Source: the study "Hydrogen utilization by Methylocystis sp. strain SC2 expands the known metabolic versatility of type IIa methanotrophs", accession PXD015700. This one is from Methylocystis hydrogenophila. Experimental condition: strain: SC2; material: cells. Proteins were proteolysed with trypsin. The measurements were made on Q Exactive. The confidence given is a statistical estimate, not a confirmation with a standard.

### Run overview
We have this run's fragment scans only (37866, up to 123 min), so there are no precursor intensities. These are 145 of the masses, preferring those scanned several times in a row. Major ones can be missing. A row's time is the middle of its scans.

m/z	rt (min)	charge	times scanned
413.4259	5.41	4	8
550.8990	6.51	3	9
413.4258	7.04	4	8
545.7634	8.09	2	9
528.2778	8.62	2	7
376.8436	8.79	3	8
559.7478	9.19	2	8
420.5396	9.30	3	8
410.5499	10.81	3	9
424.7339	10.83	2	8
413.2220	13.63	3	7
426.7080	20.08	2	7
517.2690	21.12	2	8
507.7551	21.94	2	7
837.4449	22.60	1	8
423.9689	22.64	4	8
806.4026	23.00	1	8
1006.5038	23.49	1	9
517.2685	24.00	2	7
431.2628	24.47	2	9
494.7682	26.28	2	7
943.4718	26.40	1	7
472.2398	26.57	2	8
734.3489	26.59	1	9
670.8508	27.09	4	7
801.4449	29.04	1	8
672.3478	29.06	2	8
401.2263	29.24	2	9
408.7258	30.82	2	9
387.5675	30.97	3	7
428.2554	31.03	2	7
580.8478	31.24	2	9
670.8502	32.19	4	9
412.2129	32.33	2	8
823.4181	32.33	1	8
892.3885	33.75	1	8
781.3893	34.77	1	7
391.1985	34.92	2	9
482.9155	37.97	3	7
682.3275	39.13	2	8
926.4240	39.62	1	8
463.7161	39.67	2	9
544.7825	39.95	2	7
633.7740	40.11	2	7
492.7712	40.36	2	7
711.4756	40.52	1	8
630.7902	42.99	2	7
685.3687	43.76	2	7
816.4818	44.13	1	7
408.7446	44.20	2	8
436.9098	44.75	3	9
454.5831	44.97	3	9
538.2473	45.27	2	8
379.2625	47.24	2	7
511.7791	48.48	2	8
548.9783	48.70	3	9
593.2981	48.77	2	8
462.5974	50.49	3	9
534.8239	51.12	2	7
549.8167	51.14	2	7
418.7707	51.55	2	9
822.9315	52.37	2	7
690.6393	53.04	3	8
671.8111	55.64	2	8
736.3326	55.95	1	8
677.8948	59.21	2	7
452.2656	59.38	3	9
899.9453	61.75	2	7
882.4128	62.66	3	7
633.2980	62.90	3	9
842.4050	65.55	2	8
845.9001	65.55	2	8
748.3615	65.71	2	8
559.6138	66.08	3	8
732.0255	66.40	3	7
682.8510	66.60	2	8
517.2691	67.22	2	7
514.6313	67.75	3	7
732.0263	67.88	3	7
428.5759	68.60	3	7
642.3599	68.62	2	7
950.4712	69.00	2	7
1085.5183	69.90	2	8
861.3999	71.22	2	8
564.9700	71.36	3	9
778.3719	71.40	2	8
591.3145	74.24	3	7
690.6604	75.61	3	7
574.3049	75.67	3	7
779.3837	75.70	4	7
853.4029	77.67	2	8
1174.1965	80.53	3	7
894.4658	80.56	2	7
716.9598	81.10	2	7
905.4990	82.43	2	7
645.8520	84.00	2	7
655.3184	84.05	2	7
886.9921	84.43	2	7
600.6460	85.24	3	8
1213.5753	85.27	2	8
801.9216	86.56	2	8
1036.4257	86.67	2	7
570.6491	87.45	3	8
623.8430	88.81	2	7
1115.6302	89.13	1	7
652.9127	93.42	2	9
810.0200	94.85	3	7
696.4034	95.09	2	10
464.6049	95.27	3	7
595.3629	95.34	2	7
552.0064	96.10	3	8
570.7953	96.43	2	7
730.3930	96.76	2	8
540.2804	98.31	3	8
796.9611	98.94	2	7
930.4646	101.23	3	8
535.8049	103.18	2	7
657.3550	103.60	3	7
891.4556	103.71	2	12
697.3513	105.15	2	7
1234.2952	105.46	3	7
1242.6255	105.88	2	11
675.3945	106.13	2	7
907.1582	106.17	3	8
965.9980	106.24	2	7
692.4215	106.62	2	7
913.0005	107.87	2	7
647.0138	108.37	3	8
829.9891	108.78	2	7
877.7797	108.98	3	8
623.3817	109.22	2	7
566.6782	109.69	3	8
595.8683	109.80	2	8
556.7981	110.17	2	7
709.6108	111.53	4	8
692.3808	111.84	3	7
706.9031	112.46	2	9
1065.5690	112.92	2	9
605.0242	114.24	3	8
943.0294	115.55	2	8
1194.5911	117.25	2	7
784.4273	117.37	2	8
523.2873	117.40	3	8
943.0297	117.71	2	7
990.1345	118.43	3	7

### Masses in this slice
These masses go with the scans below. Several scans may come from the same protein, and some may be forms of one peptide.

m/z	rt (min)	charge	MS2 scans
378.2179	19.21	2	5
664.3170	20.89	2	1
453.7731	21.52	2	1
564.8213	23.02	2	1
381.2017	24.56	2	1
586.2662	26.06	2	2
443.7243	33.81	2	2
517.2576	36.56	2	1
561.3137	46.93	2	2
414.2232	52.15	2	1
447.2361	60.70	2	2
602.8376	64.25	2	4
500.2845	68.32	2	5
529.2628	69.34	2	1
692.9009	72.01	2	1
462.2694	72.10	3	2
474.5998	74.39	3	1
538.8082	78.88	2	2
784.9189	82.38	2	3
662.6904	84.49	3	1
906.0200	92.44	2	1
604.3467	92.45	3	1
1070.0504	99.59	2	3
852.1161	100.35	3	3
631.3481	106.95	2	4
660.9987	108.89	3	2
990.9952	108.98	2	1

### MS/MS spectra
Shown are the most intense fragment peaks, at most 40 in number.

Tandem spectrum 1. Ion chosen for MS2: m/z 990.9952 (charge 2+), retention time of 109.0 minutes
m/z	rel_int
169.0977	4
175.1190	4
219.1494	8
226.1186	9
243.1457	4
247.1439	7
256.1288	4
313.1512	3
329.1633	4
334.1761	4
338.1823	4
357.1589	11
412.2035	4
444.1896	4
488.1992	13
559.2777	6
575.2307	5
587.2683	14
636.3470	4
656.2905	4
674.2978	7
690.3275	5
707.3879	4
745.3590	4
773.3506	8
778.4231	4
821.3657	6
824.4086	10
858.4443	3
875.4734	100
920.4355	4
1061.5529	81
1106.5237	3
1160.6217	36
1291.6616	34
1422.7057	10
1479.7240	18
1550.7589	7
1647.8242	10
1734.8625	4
Peak annotations: y1 = 175.1190; y2 = 338.1823; y5 = 636.3470; y6 = 707.3879; y7 = 778.4231; y8 = 875.4734; y9 = 1061.5529; y10 = 1160.6217; y11 = 1291.6616; y12 = 1422.7057; y13 = 1479.7240; y14 = 1550.7589; y15 = 1647.8242; y15^2 = 824.4086; b2 = 247.1439; b3 = 334.1761; b7 = 690.3275; b8 = 821.3657; b9 = 920.4355; b10 = 1106.5237; y8-17 = 858.4443; a2 = 219.1494; int PA = 169.0977; int PAG = 226.1186; int SPA = 256.1288; int SPAG = 313.1512; int PAGM = 357.1589; int PAGMM = 488.1992; int PAGMMV = 587.2683
Leading candidate: VFSPAGMMVWPAANAIYR
Match probability: 99%

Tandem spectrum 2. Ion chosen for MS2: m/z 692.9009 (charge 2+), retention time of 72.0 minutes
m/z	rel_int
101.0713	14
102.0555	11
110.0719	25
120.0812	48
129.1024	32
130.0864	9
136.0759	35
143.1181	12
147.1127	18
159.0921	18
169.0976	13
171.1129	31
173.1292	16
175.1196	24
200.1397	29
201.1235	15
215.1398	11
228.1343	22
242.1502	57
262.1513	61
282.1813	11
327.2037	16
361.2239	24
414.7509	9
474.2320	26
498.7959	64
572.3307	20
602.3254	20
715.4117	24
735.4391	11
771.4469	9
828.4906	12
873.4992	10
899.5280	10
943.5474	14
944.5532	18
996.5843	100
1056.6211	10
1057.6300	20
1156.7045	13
Peak annotations: y1 = 175.1196; y2 = 262.1513; y4 = 474.2320; y5 = 602.3254; y6 = 715.4117; y7 = 828.4906; y7^2 = 414.7509; y8 = 899.5280; y9 = 996.5843; y9^2 = 498.7959; y10^2 = 572.3307; b2 = 171.1129; b3 = 242.1502; a2 = 143.1181; int PA = 169.0976; int PAL = 282.1813; imm(F) = 120.0812
Leading candidate: LGAFPALLKPDSR
Match probability: 99%

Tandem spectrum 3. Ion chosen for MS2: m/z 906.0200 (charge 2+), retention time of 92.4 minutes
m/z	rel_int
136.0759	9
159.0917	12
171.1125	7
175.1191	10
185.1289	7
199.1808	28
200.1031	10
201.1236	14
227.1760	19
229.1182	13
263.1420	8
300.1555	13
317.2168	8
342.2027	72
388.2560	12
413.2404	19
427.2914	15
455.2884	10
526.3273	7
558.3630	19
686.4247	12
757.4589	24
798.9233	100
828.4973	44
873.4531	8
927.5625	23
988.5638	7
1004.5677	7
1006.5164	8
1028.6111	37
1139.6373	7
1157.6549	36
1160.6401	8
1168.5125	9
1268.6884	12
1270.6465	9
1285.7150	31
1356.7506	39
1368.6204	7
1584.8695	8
Peak annotations: y3 = 317.2168; y4 = 388.2560; y6 = 558.3630; y7 = 686.4247; y8 = 757.4589; y9 = 828.4973; y10 = 927.5625; y11 = 1028.6111; y12 = 1157.6549; y13 = 1285.7150; y14 = 1356.7506; y16 = 1584.8695; b2 = 227.1760; b3 = 342.2027; b4 = 455.2884; b5 = 526.3273; y12-18 = 1139.6373; y13-17 = 1268.6884; a2 = 199.1808; a4 = 427.2914; int VA = 171.1125; int IA = 185.1289; int AQ = 200.1031; int TV = 201.1236; int ID = 229.1182; int DIA = 300.1555; int IDIA = 413.2404
Leading candidate: LIDIAQETVAAQGLAGLK
Match probability: 99%

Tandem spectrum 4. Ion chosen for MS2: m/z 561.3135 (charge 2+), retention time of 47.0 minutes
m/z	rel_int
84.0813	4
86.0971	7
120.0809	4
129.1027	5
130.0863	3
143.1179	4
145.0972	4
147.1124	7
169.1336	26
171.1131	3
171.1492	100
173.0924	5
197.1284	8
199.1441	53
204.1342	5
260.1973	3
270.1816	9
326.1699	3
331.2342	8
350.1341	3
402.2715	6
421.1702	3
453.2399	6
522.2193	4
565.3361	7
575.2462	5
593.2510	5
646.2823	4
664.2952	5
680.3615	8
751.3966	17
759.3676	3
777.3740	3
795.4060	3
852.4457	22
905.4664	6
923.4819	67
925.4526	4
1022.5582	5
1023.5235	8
Peak annotations: y1 = 147.1124; y2 = 260.1973; y3 = 331.2342; y4 = 402.2715; y5 = 565.3361; y6 = 680.3615; y7 = 751.3966; y8 = 852.4457; y9 = 923.4819; y10 = 1022.5582; b2 = 199.1441; b3 = 270.1816; y1-18 = 129.1027; y1-17 = 130.0863; y9-18 = 905.4664; y9-18^2 = 453.2399; a2 = 171.1492; int VA-28 = 143.1179; int AT-28 = 145.0972; int VA = 171.1131; int AT = 173.0924; int ADY = 350.1341; int ADYA = 421.1702; imm(K-17) = 84.0813; imm(L/I) = 86.0971
Leading candidate: VVATADYAALK
Match probability: 99%

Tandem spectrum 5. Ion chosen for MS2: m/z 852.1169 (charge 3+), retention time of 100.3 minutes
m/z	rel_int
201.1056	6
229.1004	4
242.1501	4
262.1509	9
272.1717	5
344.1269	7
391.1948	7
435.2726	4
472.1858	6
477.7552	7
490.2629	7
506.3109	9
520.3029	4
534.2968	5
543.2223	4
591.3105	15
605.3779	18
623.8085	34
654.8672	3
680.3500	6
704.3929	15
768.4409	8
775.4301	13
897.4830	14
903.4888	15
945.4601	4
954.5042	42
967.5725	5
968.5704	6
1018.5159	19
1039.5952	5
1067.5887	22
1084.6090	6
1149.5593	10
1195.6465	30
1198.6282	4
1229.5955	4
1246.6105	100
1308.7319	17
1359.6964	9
Peak annotations: y2 = 262.1509; y3 = 391.1948; y4 = 490.2629; y5 = 591.3105; y6 = 704.3929; y7 = 775.4301; y8 = 903.4888; y9 = 1018.5159; y10 = 1149.5593; y11 = 1246.6105; y11^2 = 623.8085; y12 = 1359.6964; y12^2 = 680.3500; b4 = 435.2726; b5 = 506.3109; b6 = 605.3779; b7 = 768.4409; b8 = 897.4830; b9 = 954.5042; b9^2 = 477.7552; b10 = 1067.5887; b10^2 = 534.2968; b11 = 1195.6465; b12 = 1308.7319; b12^2 = 654.8672; a10 = 1039.5952; int PM-28 = 201.1056; int PM = 229.1004; int LQ = 242.1501; int PMD = 344.1269; int PMDQ = 472.1858; int PMDQA = 543.2223
Leading candidate: AILHAVYEGLQLPMDQALTVESR
Match probability: 99%

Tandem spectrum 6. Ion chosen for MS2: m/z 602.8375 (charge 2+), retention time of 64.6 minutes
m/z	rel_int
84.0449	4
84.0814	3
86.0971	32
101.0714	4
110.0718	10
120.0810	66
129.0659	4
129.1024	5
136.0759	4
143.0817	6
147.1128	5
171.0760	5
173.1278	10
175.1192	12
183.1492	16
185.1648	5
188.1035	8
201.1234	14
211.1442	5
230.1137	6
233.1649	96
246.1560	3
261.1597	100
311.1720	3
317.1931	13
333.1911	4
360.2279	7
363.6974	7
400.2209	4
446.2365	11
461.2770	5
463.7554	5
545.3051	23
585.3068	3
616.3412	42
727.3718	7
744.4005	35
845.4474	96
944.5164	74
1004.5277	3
Peak annotations: y1 = 175.1192; y2 = 246.1560; y3 = 317.1931; y4 = 446.2365; y5 = 545.3051; y6 = 616.3412; y7 = 744.4005; y8 = 845.4474; y9 = 944.5164; b2 = 261.1597; b3 = 360.2279; b4 = 461.2770; y7-17 = 727.3718; y7-18^2 = 363.6974; y9-18^2 = 463.7554; a2 = 233.1649; int AA = 143.0817; int VT-28 = 173.1278; int VT = 201.1234; int TQ = 230.1137; int VTQA = 400.2209; imm(E-18) = 84.0449; imm(L/I) = 86.0971; imm(Q) = 101.0714; imm(F) = 120.0810
Leading candidate: FLVTQAVEAAR
Match probability: 99%

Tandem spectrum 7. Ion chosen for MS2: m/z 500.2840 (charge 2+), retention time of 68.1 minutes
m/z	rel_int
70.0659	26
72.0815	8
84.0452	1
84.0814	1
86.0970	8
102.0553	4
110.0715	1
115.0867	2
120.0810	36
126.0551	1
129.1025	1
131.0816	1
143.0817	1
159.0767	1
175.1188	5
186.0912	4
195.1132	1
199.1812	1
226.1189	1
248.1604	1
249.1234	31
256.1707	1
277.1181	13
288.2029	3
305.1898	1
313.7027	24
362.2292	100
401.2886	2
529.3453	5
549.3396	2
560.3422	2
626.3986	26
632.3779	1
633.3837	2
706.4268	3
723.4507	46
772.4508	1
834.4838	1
Peak annotations: y1 = 175.1188; y2 = 288.2029; y3 = 401.2886; y4 = 529.3453; y5 = 626.3986; y5^2 = 313.7027; y6 = 723.4507; y6^2 = 362.2292; b2 = 277.1181; y5-17^2 = 305.1898; y6-17 = 706.4268; y7-18 = 834.4838; a2 = 249.1234; int PP = 195.1132; int PQ = 226.1189; int PPQLL = 549.3396; imm(P) = 70.0659; imm(E-18) = 84.0452; imm(L/I) = 86.0970; imm(E) = 102.0553; imm(F) = 120.0810
Leading candidate: FEPPQLLR
Match probability: 99%

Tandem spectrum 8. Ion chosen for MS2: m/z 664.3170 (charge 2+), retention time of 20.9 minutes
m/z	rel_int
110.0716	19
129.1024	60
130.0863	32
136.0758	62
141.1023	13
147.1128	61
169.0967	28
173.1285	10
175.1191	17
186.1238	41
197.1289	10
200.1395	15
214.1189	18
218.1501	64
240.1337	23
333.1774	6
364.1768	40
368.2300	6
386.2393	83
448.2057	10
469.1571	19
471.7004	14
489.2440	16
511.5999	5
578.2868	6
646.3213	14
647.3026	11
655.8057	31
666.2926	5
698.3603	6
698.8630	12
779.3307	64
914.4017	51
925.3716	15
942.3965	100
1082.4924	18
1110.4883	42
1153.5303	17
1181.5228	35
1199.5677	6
Peak annotations: y1 = 147.1128; y2 = 218.1501; y4 = 386.2393; b6 = 779.3307; b7 = 942.3965; b7^2 = 471.7004; b9 = 1110.4883; b10 = 1181.5228; y1-18 = 129.1024; y1-17 = 130.0863; y2-18 = 200.1395; y4-18 = 368.2300; y6-17 = 646.3213; b7-17 = 925.3716; a7 = 914.4017; a9 = 1082.4924; a10 = 1153.5303; precursor-17^2 = 655.8057; int PA-28 = 141.1023; int PA = 169.0967; int PAA = 240.1337; imm(Y) = 136.0758
Leading candidate: RETYDNYPAAK
Match probability: 90%

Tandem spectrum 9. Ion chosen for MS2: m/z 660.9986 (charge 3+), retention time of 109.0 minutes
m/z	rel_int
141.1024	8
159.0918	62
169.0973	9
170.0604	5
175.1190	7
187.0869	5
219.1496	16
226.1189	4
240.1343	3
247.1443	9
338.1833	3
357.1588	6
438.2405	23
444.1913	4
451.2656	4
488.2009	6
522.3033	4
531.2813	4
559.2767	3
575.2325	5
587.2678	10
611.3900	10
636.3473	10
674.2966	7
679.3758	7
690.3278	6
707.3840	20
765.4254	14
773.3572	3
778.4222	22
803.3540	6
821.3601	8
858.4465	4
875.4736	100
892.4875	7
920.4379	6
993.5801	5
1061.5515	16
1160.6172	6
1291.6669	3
Same neutral mass as scan 1, at another charge and at about the same time. Recurring here: scan 1's y2, y5, y6, y7, y8, y9, y10 and y11.
Peak annotations: y1 = 175.1190; y2 = 338.1833; y3 = 451.2656; y4 = 522.3033; y5 = 636.3473; y6 = 707.3840; y7 = 778.4222; y8 = 875.4736; y8^2 = 438.2405; y9 = 1061.5515; y9^2 = 531.2813; y10 = 1160.6172; y11 = 1291.6669; b2 = 247.1443; b7 = 690.3278; b9 = 920.4379; y8-17 = 858.4465; b8-18 = 803.3540; a2 = 219.1496; int PA-28 = 141.1024; int PA = 169.0973; int PAG = 226.1189; int PAA = 240.1343; int PAGM = 357.1588; int PAGMM = 488.2009; int PAGMMV = 587.2678; imm(W) = 159.0918
Leading candidate: VFSPAGMMVWPAANAIYR
Match probability: 99%

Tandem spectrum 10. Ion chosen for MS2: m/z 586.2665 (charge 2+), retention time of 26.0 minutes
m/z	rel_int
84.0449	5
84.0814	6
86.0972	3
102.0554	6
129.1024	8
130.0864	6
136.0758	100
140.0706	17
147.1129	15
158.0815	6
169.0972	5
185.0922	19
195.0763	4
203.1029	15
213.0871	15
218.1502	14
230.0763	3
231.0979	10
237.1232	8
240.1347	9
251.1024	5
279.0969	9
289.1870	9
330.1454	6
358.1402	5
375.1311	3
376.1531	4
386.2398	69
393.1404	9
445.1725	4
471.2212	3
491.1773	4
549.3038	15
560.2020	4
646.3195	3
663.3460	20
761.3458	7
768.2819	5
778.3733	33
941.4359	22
Compared with scan 8, the neutral mass is about 156.10 Da lighter. Shared peaks include that scan's y1, y2 and y4.
Peak annotations: y1 = 147.1129; y2 = 218.1502; y3 = 289.1870; y4 = 386.2398; y5 = 549.3038; y6 = 663.3460; y7 = 778.3733; y8 = 941.4359; y8^2 = 471.2212; b2 = 231.0979; y1-18 = 129.1024; y1-17 = 130.0864; y6-17 = 646.3195; y7-17 = 761.3458; b2-18 = 213.0871; b3-18 = 376.1531; b4-18 = 491.1773; b6-18 = 768.2819; a1 = 102.0554; a2 = 203.1029; int PA = 169.0972; int DN = 230.0763; int PAA = 240.1347; int YD-28 = 251.1024; int YD = 279.0969; int YDN = 393.1404; imm(E-18) = 84.0449; imm(K-17) = 84.0814; imm(Y) = 136.0758
Leading candidate: ETYDNYPAAK
Match probability: 99%

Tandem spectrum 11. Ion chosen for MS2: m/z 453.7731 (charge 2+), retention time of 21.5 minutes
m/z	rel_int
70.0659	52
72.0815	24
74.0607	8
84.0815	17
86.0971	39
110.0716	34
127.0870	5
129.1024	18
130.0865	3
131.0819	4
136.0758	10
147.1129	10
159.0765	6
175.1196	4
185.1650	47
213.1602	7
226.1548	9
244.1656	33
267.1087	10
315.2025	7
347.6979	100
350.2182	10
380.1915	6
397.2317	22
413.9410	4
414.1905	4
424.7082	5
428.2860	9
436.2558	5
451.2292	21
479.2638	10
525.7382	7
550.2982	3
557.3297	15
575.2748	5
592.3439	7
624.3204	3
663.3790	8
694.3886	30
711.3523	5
Peak annotations: y1 = 147.1129; y2 = 244.1656; y3 = 315.2025; y4 = 428.2860; y5 = 557.3297; y6 = 694.3886; y6^2 = 347.6979; y7^2 = 397.2317; b2 = 213.1602; b3 = 350.2182; b4 = 479.2638; b5 = 592.3439; b6 = 663.3790; y1-18 = 129.1024; y1-17 = 130.0865; y2-18 = 226.1548; a2 = 185.1650; int HE = 267.1087; int HEI = 380.1915; int HEIA = 451.2292; imm(P) = 70.0659; imm(V) = 72.0815; imm(K-17) = 84.0815; imm(L/I) = 86.0971; imm(H) = 110.0716
Leading candidate: LVHEIAPK
Match probability: 99%

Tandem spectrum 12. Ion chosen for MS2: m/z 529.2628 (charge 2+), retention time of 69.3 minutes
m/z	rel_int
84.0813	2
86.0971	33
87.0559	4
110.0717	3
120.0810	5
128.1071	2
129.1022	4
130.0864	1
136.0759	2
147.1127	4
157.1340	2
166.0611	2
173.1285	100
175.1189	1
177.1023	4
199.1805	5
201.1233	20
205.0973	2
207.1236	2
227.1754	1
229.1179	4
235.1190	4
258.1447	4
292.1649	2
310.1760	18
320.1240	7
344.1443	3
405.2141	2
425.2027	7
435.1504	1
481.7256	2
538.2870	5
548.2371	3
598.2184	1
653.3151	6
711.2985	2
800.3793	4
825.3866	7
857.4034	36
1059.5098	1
Peak annotations: y1 = 147.1127; y2 = 310.1760; y3 = 425.2027; y4 = 538.2870; y5 = 653.3151; y6 = 800.3793; y7 = 857.4034; b2 = 201.1233; b3 = 258.1447; b4 = 405.2141; y1-18 = 129.1022; y1-17 = 130.0864; y2-18 = 292.1649; a2 = 173.1285; int GF-28 = 177.1023; int GF = 205.0973; int DI = 229.1179; int GFD = 320.1240; int DID = 344.1443; imm(K-17) = 84.0813; imm(L/I) = 86.0971; imm(F) = 120.0810; imm(Y) = 136.0759
Leading candidate: SLGFDIDYK
Match probability: 99%

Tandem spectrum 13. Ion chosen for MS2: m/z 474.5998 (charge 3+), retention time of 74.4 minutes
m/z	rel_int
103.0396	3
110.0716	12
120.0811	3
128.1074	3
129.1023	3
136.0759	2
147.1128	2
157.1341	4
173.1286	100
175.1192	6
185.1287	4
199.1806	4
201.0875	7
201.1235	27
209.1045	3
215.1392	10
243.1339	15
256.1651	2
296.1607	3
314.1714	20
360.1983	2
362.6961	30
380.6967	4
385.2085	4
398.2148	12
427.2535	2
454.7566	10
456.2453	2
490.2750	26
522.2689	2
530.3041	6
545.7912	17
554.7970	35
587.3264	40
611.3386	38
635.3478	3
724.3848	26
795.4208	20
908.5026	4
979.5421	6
Peak annotations: y1 = 175.1192; y3 = 360.1983; y5 = 530.3041; y6 = 587.3264; y7 = 724.3848; y7^2 = 362.6961; y8 = 795.4208; y8^2 = 398.2148; y9 = 908.5026; y9^2 = 454.7566; y10 = 979.5421; y10^2 = 490.2750; y11^2 = 554.7970; y12^2 = 611.3386; b2 = 201.1235; y11-18^2 = 545.7912; a2 = 173.1286; int AL-28 = 157.1341; int AL = 185.1287; int EA = 201.0875; int AH = 209.1045; int IE-28 = 215.1392; int IE = 243.1339; int ALA = 256.1651; int IEA-18 = 296.1607; int IEA = 314.1714; int EALA = 385.2085; int LIEA = 427.2535; imm(H) = 110.0716
Leading candidate: SLIEALAHGGLANR
Match probability: 99%

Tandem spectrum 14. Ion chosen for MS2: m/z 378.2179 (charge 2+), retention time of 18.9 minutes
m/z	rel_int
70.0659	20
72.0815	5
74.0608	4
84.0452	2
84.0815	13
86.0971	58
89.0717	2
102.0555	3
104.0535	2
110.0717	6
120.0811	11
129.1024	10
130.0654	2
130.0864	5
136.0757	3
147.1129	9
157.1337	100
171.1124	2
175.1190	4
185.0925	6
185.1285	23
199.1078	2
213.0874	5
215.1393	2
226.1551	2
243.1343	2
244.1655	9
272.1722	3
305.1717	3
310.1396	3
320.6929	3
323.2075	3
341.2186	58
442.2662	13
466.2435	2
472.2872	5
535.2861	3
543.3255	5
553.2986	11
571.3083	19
Peak annotations: y1 = 147.1129; y2 = 244.1655; y3 = 341.2186; y4 = 442.2662; y5 = 571.3083; b2 = 185.1285; y1-18 = 129.1024; y1-17 = 130.0864; y2-18 = 226.1551; y3-18 = 323.2075; y5-18 = 553.2986; a2 = 157.1337; int TP-28 = 171.1124; int TP = 199.1078; imm(P) = 70.0659; imm(T) = 74.0608; imm(E-18) = 84.0452; imm(K-17) = 84.0815; imm(L/I) = 86.0971; imm(E) = 102.0555
Leading candidate: IAETPPK
Match probability: 99%

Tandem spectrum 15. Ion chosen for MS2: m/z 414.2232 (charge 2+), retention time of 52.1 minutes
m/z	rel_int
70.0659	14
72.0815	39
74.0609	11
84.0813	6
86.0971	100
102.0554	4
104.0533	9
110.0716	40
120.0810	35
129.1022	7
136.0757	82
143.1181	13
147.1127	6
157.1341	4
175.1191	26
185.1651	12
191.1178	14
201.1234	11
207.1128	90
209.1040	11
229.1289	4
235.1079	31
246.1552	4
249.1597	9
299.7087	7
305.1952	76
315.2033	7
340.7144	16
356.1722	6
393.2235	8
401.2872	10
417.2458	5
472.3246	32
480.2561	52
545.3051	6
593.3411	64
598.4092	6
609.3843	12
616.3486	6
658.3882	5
Peak annotations: y1 = 175.1191; y2 = 246.1552; y3 = 393.2235; y4 = 480.2561; y5 = 593.3411; b2 = 235.1079; y2-17 = 229.1289; a2 = 207.1128; int LS = 201.1234; imm(L/I) = 86.0971; imm(F) = 120.0810; imm(Y) = 136.0757
Leading candidate: AYLSFAR
Match probability: 90%

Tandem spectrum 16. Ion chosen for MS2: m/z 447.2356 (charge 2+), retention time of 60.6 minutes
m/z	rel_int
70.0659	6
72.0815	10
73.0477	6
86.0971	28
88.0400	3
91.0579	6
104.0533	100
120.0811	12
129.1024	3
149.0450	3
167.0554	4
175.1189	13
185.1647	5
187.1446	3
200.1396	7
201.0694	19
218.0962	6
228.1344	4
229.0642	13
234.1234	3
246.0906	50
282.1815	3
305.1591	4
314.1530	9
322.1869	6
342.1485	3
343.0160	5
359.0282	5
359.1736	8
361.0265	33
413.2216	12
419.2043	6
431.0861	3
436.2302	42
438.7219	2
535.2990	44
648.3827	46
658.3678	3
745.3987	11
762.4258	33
Peak annotations: y1 = 175.1189; y2 = 322.1869; y3 = 436.2302; y4 = 535.2990; y5 = 648.3827; y6 = 762.4258; b2 = 246.0906; b3 = 359.1736; y2-17 = 305.1591; y3-17 = 419.2043; y6-17 = 745.3987; b2-17 = 229.0642; b3-17 = 342.1485; a2 = 218.0962; precursor-17^2 = 438.7219; int NL-28 = 200.1396; int NL = 228.1344; imm(V) = 72.0815; imm(L/I) = 86.0971; imm(M) = 104.0533; imm(F) = 120.0811
Leading candidate: MNLVNFR
Match probability: 99%

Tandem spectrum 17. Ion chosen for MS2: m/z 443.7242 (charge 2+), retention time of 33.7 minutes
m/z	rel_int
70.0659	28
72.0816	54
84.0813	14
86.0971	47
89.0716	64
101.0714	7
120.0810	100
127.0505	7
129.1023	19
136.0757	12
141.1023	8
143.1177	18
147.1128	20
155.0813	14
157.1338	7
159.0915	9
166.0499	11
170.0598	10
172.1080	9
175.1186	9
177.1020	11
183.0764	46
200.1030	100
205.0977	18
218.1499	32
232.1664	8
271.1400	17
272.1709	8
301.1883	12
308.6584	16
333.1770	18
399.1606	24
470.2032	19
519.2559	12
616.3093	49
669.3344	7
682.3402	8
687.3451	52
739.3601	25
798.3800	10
Peak annotations: y1 = 147.1128; y2 = 218.1499; y3 = 333.1770; y4 = 519.2559; y5 = 616.3093; y5^2 = 308.6584; y6 = 687.3451; b2 = 200.1030; b3 = 271.1400; y1-18 = 129.1023; y6-18 = 669.3344; y7-17 = 798.3800; b2-17 = 183.0764; a2 = 172.1080; int APWD = 470.2032; imm(P) = 70.0659; imm(K-17) = 84.0813; imm(Q) = 101.0714; imm(W) = 159.0915
Leading candidate: AQAPWDAK
Match probability: 99%

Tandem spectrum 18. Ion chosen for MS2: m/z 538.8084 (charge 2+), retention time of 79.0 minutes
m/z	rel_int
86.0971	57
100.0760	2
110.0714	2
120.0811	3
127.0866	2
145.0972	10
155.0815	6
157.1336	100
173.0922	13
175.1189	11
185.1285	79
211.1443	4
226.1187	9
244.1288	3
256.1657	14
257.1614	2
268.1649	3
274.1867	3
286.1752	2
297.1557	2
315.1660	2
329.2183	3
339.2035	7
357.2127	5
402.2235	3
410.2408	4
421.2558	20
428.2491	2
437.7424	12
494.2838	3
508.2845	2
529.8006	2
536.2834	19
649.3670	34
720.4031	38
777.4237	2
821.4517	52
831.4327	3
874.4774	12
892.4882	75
Peak annotations: y1 = 175.1189; y2 = 274.1867; y3 = 421.2558; y4 = 536.2834; y5 = 649.3670; y6 = 720.4031; y7 = 821.4517; y8 = 892.4882; b2 = 185.1285; b3 = 256.1657; b4 = 357.2127; b5 = 428.2491; y2-17 = 257.1614; y7-18^2 = 402.2235; y8-18 = 874.4774; y8-18^2 = 437.7424; y9-18^2 = 494.2838; b4-18 = 339.2035; b5-18 = 410.2408; a2 = 157.1336; a4 = 329.2183; precursor-18^2 = 529.8006; int AT-28 = 145.0972; int AT-18 = 155.0815; int AT = 173.0922; int ATA-18 = 226.1187; int ATA = 244.1288; int LAT-18 = 268.1649; int LAT = 286.1752; imm(L/I) = 86.0971; imm(F) = 120.0811
Leading candidate: ALATALDFVR
Match probability: 99%

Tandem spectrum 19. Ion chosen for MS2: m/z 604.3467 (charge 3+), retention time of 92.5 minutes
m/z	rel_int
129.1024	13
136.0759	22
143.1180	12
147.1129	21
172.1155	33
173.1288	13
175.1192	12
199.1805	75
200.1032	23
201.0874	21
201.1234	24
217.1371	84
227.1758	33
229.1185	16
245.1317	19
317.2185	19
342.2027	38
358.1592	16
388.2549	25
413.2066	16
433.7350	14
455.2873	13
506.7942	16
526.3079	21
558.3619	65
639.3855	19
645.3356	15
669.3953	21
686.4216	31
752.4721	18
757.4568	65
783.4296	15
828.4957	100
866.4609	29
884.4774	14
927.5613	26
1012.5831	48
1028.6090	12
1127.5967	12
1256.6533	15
Same neutral mass as scan 3, at another charge and at about the same time. The peaks in common include that scan's y3, y4, y6, y7, y8, y9, y10 and y11.
Peak annotations: y1 = 147.1129; y3 = 317.2185; y4 = 388.2549; y6 = 558.3619; y7 = 686.4216; y8 = 757.4568; y9 = 828.4957; y10 = 927.5613; y11 = 1028.6090; b2 = 227.1758; b3 = 342.2027; b4 = 455.2873; b7 = 783.4296; b8 = 884.4774; y1-18 = 129.1024; y7-17 = 669.3953; b8-18 = 866.4609; a2 = 199.1805; int TV-28 = 173.1288; int AQ = 200.1032; int TV = 201.1234; int ID = 229.1185
Leading candidate: LIDIAQETVAAQGLAGLK
Match probability: 99%

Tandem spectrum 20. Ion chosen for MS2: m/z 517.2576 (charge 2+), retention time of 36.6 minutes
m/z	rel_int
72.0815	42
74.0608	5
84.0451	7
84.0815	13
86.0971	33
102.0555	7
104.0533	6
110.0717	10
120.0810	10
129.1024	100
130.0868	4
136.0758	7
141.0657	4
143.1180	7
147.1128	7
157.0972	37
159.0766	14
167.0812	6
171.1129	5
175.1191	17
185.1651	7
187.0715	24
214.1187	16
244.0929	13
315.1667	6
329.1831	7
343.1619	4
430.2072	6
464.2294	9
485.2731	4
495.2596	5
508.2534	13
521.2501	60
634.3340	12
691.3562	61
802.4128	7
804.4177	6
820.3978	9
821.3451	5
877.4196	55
Peak annotations: y1 = 175.1191; y4 = 464.2294; y5 = 521.2501; y6 = 634.3340; y7 = 691.3562; y8 = 820.3978; y9 = 877.4196; b2 = 157.0972; b3 = 214.1187; b4 = 343.1619; y9-18^2 = 430.2072; b6-18 = 495.2596; a2 = 129.1024; a4 = 315.1667; precursor-18^2 = 508.2534; int GT-18 = 141.0657; int GL-28 = 143.1180; int GT = 159.0766; int GL = 171.1129; int GE = 187.0715; int GEG = 244.0929; int LGGT = 329.1831; imm(V) = 72.0815; imm(T) = 74.0608; imm(E-18) = 84.0451; imm(L/I) = 86.0971; imm(E) = 102.0555; imm(M) = 104.0533
Leading candidate: GVGEGLGGTMR
Match probability: 99%

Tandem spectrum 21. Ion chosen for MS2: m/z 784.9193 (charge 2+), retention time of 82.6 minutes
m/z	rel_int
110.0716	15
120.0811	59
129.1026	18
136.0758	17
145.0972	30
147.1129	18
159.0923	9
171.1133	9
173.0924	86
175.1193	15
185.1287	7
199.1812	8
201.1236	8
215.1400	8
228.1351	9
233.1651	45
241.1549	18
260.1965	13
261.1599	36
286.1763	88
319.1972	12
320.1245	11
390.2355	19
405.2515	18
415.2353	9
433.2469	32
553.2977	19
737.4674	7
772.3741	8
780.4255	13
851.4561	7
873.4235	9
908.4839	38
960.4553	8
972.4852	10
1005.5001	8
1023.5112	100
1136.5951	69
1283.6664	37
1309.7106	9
Peak annotations: y1 = 147.1129; y3 = 319.1972; y4 = 390.2355; y5 = 553.2977; y7 = 780.4255; y8 = 851.4561; y9 = 908.4839; y10 = 1023.5112; y11 = 1136.5951; y12 = 1283.6664; b2 = 173.0924; b3 = 286.1763; b4 = 433.2469; y1-18 = 129.1026; y2-17 = 201.1236; y10-18 = 1005.5001; b4-18 = 415.2353; a2 = 145.0972; a4 = 405.2515; int AL = 185.1287; int NL = 228.1351; int LF-28 = 233.1651; int LF = 261.1599; imm(F) = 120.0811; imm(Y) = 136.0758
Leading candidate: TALFIDGANLYATAK
Match probability: 99%

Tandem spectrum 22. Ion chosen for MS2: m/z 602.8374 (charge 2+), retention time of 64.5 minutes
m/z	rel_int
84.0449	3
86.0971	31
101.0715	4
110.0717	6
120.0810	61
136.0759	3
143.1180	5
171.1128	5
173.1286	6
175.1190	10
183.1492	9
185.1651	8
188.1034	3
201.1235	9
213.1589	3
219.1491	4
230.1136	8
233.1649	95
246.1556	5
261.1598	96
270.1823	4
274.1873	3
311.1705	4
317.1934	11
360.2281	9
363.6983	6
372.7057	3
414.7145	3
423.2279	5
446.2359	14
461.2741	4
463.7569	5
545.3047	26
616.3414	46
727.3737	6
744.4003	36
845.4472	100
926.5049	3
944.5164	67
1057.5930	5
The same precursor as scan 6 and at about the same time. Recurring here: scan 6's y2, y3, y4, y5, y6, y7, y8 and y9.
Peak annotations: y1 = 175.1190; y2 = 246.1556; y3 = 317.1934; y4 = 446.2359; y5 = 545.3047; y6 = 616.3414; y7 = 744.4003; y7^2 = 372.7057; y8 = 845.4472; y8^2 = 423.2279; y9 = 944.5164; y10 = 1057.5930; b2 = 261.1598; b3 = 360.2281; b4 = 461.2741; y7-17 = 727.3737; y7-18^2 = 363.6983; y8-17^2 = 414.7145; y9-18 = 926.5049; y9-18^2 = 463.7569; a2 = 233.1649; int AV-28 = 143.1180; int AV = 171.1128; int VT-28 = 173.1286; int LV-28 = 185.1651; int VT = 201.1235; int LV = 213.1589; int TQ = 230.1136; imm(E-18) = 84.0449; imm(L/I) = 86.0971; imm(Q) = 101.0715; imm(F) = 120.0810
Leading candidate: FLVTQAVEAAR
Match probability: 99%

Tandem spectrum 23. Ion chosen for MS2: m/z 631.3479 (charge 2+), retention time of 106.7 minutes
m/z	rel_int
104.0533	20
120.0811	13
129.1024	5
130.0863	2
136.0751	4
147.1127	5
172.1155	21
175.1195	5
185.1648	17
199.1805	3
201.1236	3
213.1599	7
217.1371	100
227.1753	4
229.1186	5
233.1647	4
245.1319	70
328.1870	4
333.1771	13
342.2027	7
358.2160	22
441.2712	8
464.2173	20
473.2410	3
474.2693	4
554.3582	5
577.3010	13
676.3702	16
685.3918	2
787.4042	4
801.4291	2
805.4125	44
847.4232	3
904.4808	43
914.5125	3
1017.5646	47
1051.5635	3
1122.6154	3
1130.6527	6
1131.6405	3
Peak annotations: y1 = 147.1127; y3 = 333.1771; y4 = 464.2173; y5 = 577.3010; y6 = 676.3702; y7 = 805.4125; y8 = 904.4808; y9 = 1017.5646; y10 = 1130.6527; b2 = 245.1319; b3 = 358.2160; b6 = 685.3918; y1-18 = 129.1024; y1-17 = 130.0863; y7-18 = 787.4042; a2 = 217.1371; int LV-28 = 185.1648; int LL-28 = 199.1805; int VE-28 = 201.1236; int LV = 213.1599; int LL = 227.1753; int VE = 229.1186; int VEV = 328.1870; int LVE = 342.2027; int LVEV = 441.2712; int EVIM = 473.2410; imm(M) = 104.0533
Leading candidate: MLLVEVIMGEK
Match probability: 99%

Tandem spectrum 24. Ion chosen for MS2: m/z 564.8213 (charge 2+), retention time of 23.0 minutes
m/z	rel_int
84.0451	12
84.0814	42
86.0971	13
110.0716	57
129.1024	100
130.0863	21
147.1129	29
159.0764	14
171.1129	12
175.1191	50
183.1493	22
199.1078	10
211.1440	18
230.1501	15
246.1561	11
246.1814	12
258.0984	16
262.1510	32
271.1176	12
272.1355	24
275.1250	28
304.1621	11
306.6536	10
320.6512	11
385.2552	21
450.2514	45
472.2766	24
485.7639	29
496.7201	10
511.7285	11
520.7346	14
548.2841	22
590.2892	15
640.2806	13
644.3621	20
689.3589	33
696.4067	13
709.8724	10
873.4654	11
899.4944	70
Peak annotations: y1 = 175.1191; y2 = 262.1510; y5 = 590.2892; y6 = 689.3589; y8 = 899.4944; y8^2 = 450.2514; b2 = 230.1501; imm(K-17) = 84.0814; imm(L/I) = 86.0971
Leading candidate: KTPIVVNDSR
Match probability: 99%

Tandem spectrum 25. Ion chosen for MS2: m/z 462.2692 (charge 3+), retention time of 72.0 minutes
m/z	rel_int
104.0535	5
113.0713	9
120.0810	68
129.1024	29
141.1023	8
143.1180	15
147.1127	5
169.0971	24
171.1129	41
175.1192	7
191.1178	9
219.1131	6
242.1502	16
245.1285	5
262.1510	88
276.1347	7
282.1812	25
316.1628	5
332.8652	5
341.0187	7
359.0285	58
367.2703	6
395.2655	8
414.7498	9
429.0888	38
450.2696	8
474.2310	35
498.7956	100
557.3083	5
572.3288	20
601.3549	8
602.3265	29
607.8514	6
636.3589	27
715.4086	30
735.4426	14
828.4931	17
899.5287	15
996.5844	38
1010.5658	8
The same neutral mass as scan 2, in a different charge state and at about the same time. Recurring here: that scan's y5, y6, y7, y7^2, y8, y9, y9^2 and y10^2.
Peak annotations: y1 = 175.1192; y2 = 262.1510; y4 = 474.2310; y5 = 602.3265; y6 = 715.4086; y7 = 828.4931; y7^2 = 414.7498; y8 = 899.5287; y8^2 = 450.2696; y9 = 996.5844; y9^2 = 498.7956; y10^2 = 572.3288; y11^2 = 607.8514; y12^2 = 636.3589; b2 = 171.1129; b3 = 242.1502; b6 = 557.3083; a2 = 143.1180; int PA-28 = 141.1023; int PA = 169.0971; int AF-28 = 191.1178; int AF = 219.1131; int FP = 245.1285; int GAF = 276.1347; int PAL = 282.1812; int AFP = 316.1628; int PALL = 395.2655; imm(F) = 120.0810
Leading candidate: LGAFPALLKPDSR
Match probability: 99%

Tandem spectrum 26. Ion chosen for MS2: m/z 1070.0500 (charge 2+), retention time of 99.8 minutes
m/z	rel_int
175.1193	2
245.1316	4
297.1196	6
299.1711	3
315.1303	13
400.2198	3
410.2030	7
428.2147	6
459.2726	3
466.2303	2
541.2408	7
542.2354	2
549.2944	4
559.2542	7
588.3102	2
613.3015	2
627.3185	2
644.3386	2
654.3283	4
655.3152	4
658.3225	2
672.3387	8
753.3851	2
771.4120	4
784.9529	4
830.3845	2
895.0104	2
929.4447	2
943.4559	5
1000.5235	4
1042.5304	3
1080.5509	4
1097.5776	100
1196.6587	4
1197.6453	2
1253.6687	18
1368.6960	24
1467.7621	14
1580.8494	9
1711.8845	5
Peak annotations: y1 = 175.1193; y4 = 459.2726; y5 = 588.3102; y9 = 1000.5235; y10 = 1097.5776; y10^2 = 549.2944; y12 = 1253.6687; y13 = 1368.6960; y14 = 1467.7621; y15 = 1580.8494; y16 = 1711.8845; b3 = 315.1303; b4 = 428.2147; b5 = 559.2542; b6 = 672.3387; b7 = 771.4120; b9 = 943.4559; b10 = 1042.5304; y10-17 = 1080.5509; b3-18 = 297.1196; b4-18 = 410.2030; b5-18 = 541.2408; b6-18 = 654.3283; b6-17 = 655.3152; a4 = 400.2198; int IM = 245.1316; int GQI = 299.1711
Leading candidate: EGQIMLVDGVPPAMIENVAR
Match probability: 98%

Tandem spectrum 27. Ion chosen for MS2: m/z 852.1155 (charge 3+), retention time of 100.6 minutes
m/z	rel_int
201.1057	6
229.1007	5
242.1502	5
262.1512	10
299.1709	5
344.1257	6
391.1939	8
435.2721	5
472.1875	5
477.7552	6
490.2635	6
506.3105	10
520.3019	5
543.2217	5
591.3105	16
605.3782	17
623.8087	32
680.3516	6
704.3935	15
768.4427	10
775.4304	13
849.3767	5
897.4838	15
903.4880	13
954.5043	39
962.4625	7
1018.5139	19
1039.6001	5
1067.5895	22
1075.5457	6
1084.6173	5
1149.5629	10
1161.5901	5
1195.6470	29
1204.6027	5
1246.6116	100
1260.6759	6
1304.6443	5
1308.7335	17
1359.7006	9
Same precursor as scan 5 and at about the same time. The peaks in common include that scan's y7, y8, y9, y10, y11, y11^2, y12 and y12^2.
Peak annotations: y2 = 262.1512; y3 = 391.1939; y4 = 490.2635; y5 = 591.3105; y6 = 704.3935; y7 = 775.4304; y8 = 903.4880; y9 = 1018.5139; y10 = 1149.5629; y11 = 1246.6116; y11^2 = 623.8087; y12 = 1359.7006; y12^2 = 680.3516; b4 = 435.2721; b5 = 506.3105; b6 = 605.3782; b7 = 768.4427; b8 = 897.4838; b9 = 954.5043; b9^2 = 477.7552; b10 = 1067.5895; b11 = 1195.6470; b12 = 1308.7335; a10 = 1039.6001; int PM-28 = 201.1057; int PM = 229.1007; int LQ = 242.1502; int GLQ = 299.1709; int PMD = 344.1257; int PMDQ = 472.1875; int PMDQA = 543.2217
Leading candidate: AILHAVYEGLQLPMDQALTVESR
Match probability: 99%

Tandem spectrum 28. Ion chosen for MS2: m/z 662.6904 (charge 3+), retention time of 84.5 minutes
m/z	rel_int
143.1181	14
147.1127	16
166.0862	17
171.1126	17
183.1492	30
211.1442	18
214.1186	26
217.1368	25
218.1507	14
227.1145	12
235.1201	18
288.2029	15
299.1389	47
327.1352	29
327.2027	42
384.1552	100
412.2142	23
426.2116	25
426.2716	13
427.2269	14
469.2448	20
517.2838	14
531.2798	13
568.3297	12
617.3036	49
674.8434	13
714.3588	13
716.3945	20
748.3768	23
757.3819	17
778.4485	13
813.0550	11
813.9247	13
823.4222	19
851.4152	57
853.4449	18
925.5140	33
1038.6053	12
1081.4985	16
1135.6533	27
Peak annotations: y1 = 147.1127; y2 = 218.1507; y8 = 778.4485; y9 = 925.5140; y10 = 1038.6053; y11 = 1135.6533; y11^2 = 568.3297; b5 = 617.3036; b6 = 714.3588; b7 = 851.4152; b7^2 = 426.2116; b9^2 = 531.2798; b13^2 = 757.3819; b14^2 = 813.9247; b2-17 = 227.1145; b12-18^2 = 674.8434; b13-18^2 = 748.3768; a7 = 823.4222; int AAA = 214.1186; int IAAA = 327.2027
Leading candidate: SRPFEPHPLFASFIAAAK
Match probability: 99%

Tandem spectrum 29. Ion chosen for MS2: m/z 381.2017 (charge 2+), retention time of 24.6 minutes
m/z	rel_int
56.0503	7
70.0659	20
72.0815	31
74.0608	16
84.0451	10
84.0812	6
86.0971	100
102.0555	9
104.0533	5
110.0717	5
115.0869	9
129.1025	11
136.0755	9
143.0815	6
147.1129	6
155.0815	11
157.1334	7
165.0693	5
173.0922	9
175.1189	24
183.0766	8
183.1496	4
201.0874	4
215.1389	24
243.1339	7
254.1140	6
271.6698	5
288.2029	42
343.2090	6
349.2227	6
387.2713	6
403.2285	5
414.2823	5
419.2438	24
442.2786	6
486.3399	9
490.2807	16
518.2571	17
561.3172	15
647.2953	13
Peak annotations: y1 = 175.1189; y2 = 288.2029; y3 = 419.2438; y4 = 490.2807; y5 = 561.3172; b2 = 201.0874; b2-18 = 183.0766; b3-18 = 254.1140; a1 = 102.0555; a2 = 173.0922; int AA-28 = 115.0869; int AA = 143.0815; imm(E-18) = 84.0451; imm(L/I) = 86.0971; imm(M) = 104.0533
Leading candidate: EAAAMIR
Match probability: 99%

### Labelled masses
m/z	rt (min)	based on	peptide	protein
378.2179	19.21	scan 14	IAETPPK	WHG domain-containing protein (A0A3G8MB01)
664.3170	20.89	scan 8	RETYDNYPAAK	3-hydroxyacyl-CoA dehydrogenase (A0ABX6EJJ7)
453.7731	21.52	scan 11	LVHEIAPK	3-hydroxyacyl-CoA dehydrogenase (A0ABX6EJJ7)
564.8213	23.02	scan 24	KTPIVVNDSR	3-hydroxyacyl-CoA dehydrogenase (A0ABX6EJJ7)
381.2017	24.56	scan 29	EAAAMIR	3-hydroxyacyl-CoA dehydrogenase (A0ABX6EJJ7)
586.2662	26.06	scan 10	ETYDNYPAAK	3-hydroxyacyl-CoA dehydrogenase (A0ABX6EJJ7)
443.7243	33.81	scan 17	AQAPWDAK	3-hydroxyacyl-CoA dehydrogenase (A0ABX6EJJ7)
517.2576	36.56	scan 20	GVGEGLGGTMR	pyrG
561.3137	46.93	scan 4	VVATADYAALK	a variant or close relative of 3-hydroxyacyl-CoA dehydrogenase (A0ABX6EJJ7)
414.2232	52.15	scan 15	AYLSFAR	WHG domain-containing protein (A0A3G8MB01)
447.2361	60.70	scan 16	MNLVNFR	3-hydroxyacyl-CoA dehydrogenase (A0ABX6EJJ7)
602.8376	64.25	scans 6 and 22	FLVTQAVEAAR	3-hydroxyacyl-CoA dehydrogenase (A0ABX6EJJ7)
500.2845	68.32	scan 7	FEPPQLLR	3-hydroxyacyl-CoA dehydrogenase (A0ABX6EJJ7)
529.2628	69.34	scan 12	SLGFDIDYK	NYN domain-containing protein (A0A3G8M7P4)
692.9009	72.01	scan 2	LGAFPALLKPDSR	pyrG
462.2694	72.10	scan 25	LGAFPALLKPDSR	pyrG
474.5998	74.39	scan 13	SLIEALAHGGLANR	pyrG
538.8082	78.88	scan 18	ALATALDFVR	3-hydroxyacyl-CoA dehydrogenase (A0ABX6EJJ7)
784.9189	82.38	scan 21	TALFIDGANLYATAK	NYN domain-containing protein (A0A3G8M7P4)
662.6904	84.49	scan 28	SRPFEPHPLFASFIAAAK	pyrG
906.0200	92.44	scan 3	LIDIAQETVAAQGLAGLK	WHG domain-containing protein (A0A3G8MB01)
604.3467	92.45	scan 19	LIDIAQETVAAQGLAGLK	WHG domain-containing protein (A0A3G8MB01)
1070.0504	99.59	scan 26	EGQIMLVDGVPPAMIENVAR	3-hydroxyacyl-CoA dehydrogenase (A0ABX6EJJ7)
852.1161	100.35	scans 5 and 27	AILHAVYEGLQLPMDQALTVESR	3-hydroxyacyl-CoA dehydrogenase (A0ABX6EJJ7)
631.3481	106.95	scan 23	MLLVEVIMGEK	3-hydroxyacyl-CoA dehydrogenase (A0ABX6EJJ7)
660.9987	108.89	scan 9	VFSPAGMMVWPAANAIYR	a variant or close relative of 3-hydroxyacyl-CoA dehydrogenase (A0ABX6EJJ7)
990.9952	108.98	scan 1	VFSPAGMMVWPAANAIYR	a variant or close relative of 3-hydroxyacyl-CoA dehydrogenase (A0ABX6EJJ7)

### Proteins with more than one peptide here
- Scans 1, 4, 5, 6, 7, 8, 9, 10, 11, 16, 17, 18, 22, 23, 24, 26, 27 and 29: 15 peptides of 3-hydroxyacyl-CoA dehydrogenase (F7D13_13285, A0ABX6EJJ7, Methylocystis rosea) or of its close relatives.
- Scans 2, 13, 20, 25 and 28: 4 peptides of CTP synthase (pyrG, A0A3G8M7P9, Methylocystis rosea). These scans cover residues 307-320, 429-452 and 519-536 of its 542 residues.
- Scans 3, 14, 15 and 19: 3 peptides of WHG domain-containing protein (EHO51_15435, A0A3G8MB01, Methylocystis rosea). These scans cover residues 29-46, 106-112 and 186-192 of its 217 residues.
- Scans 12 and 21: 2 peptides of NYN domain-containing protein (EHO51_11545, A0A3G8M7P4, Methylocystis rosea). These scans cover residues 7-30 of its 203 residues.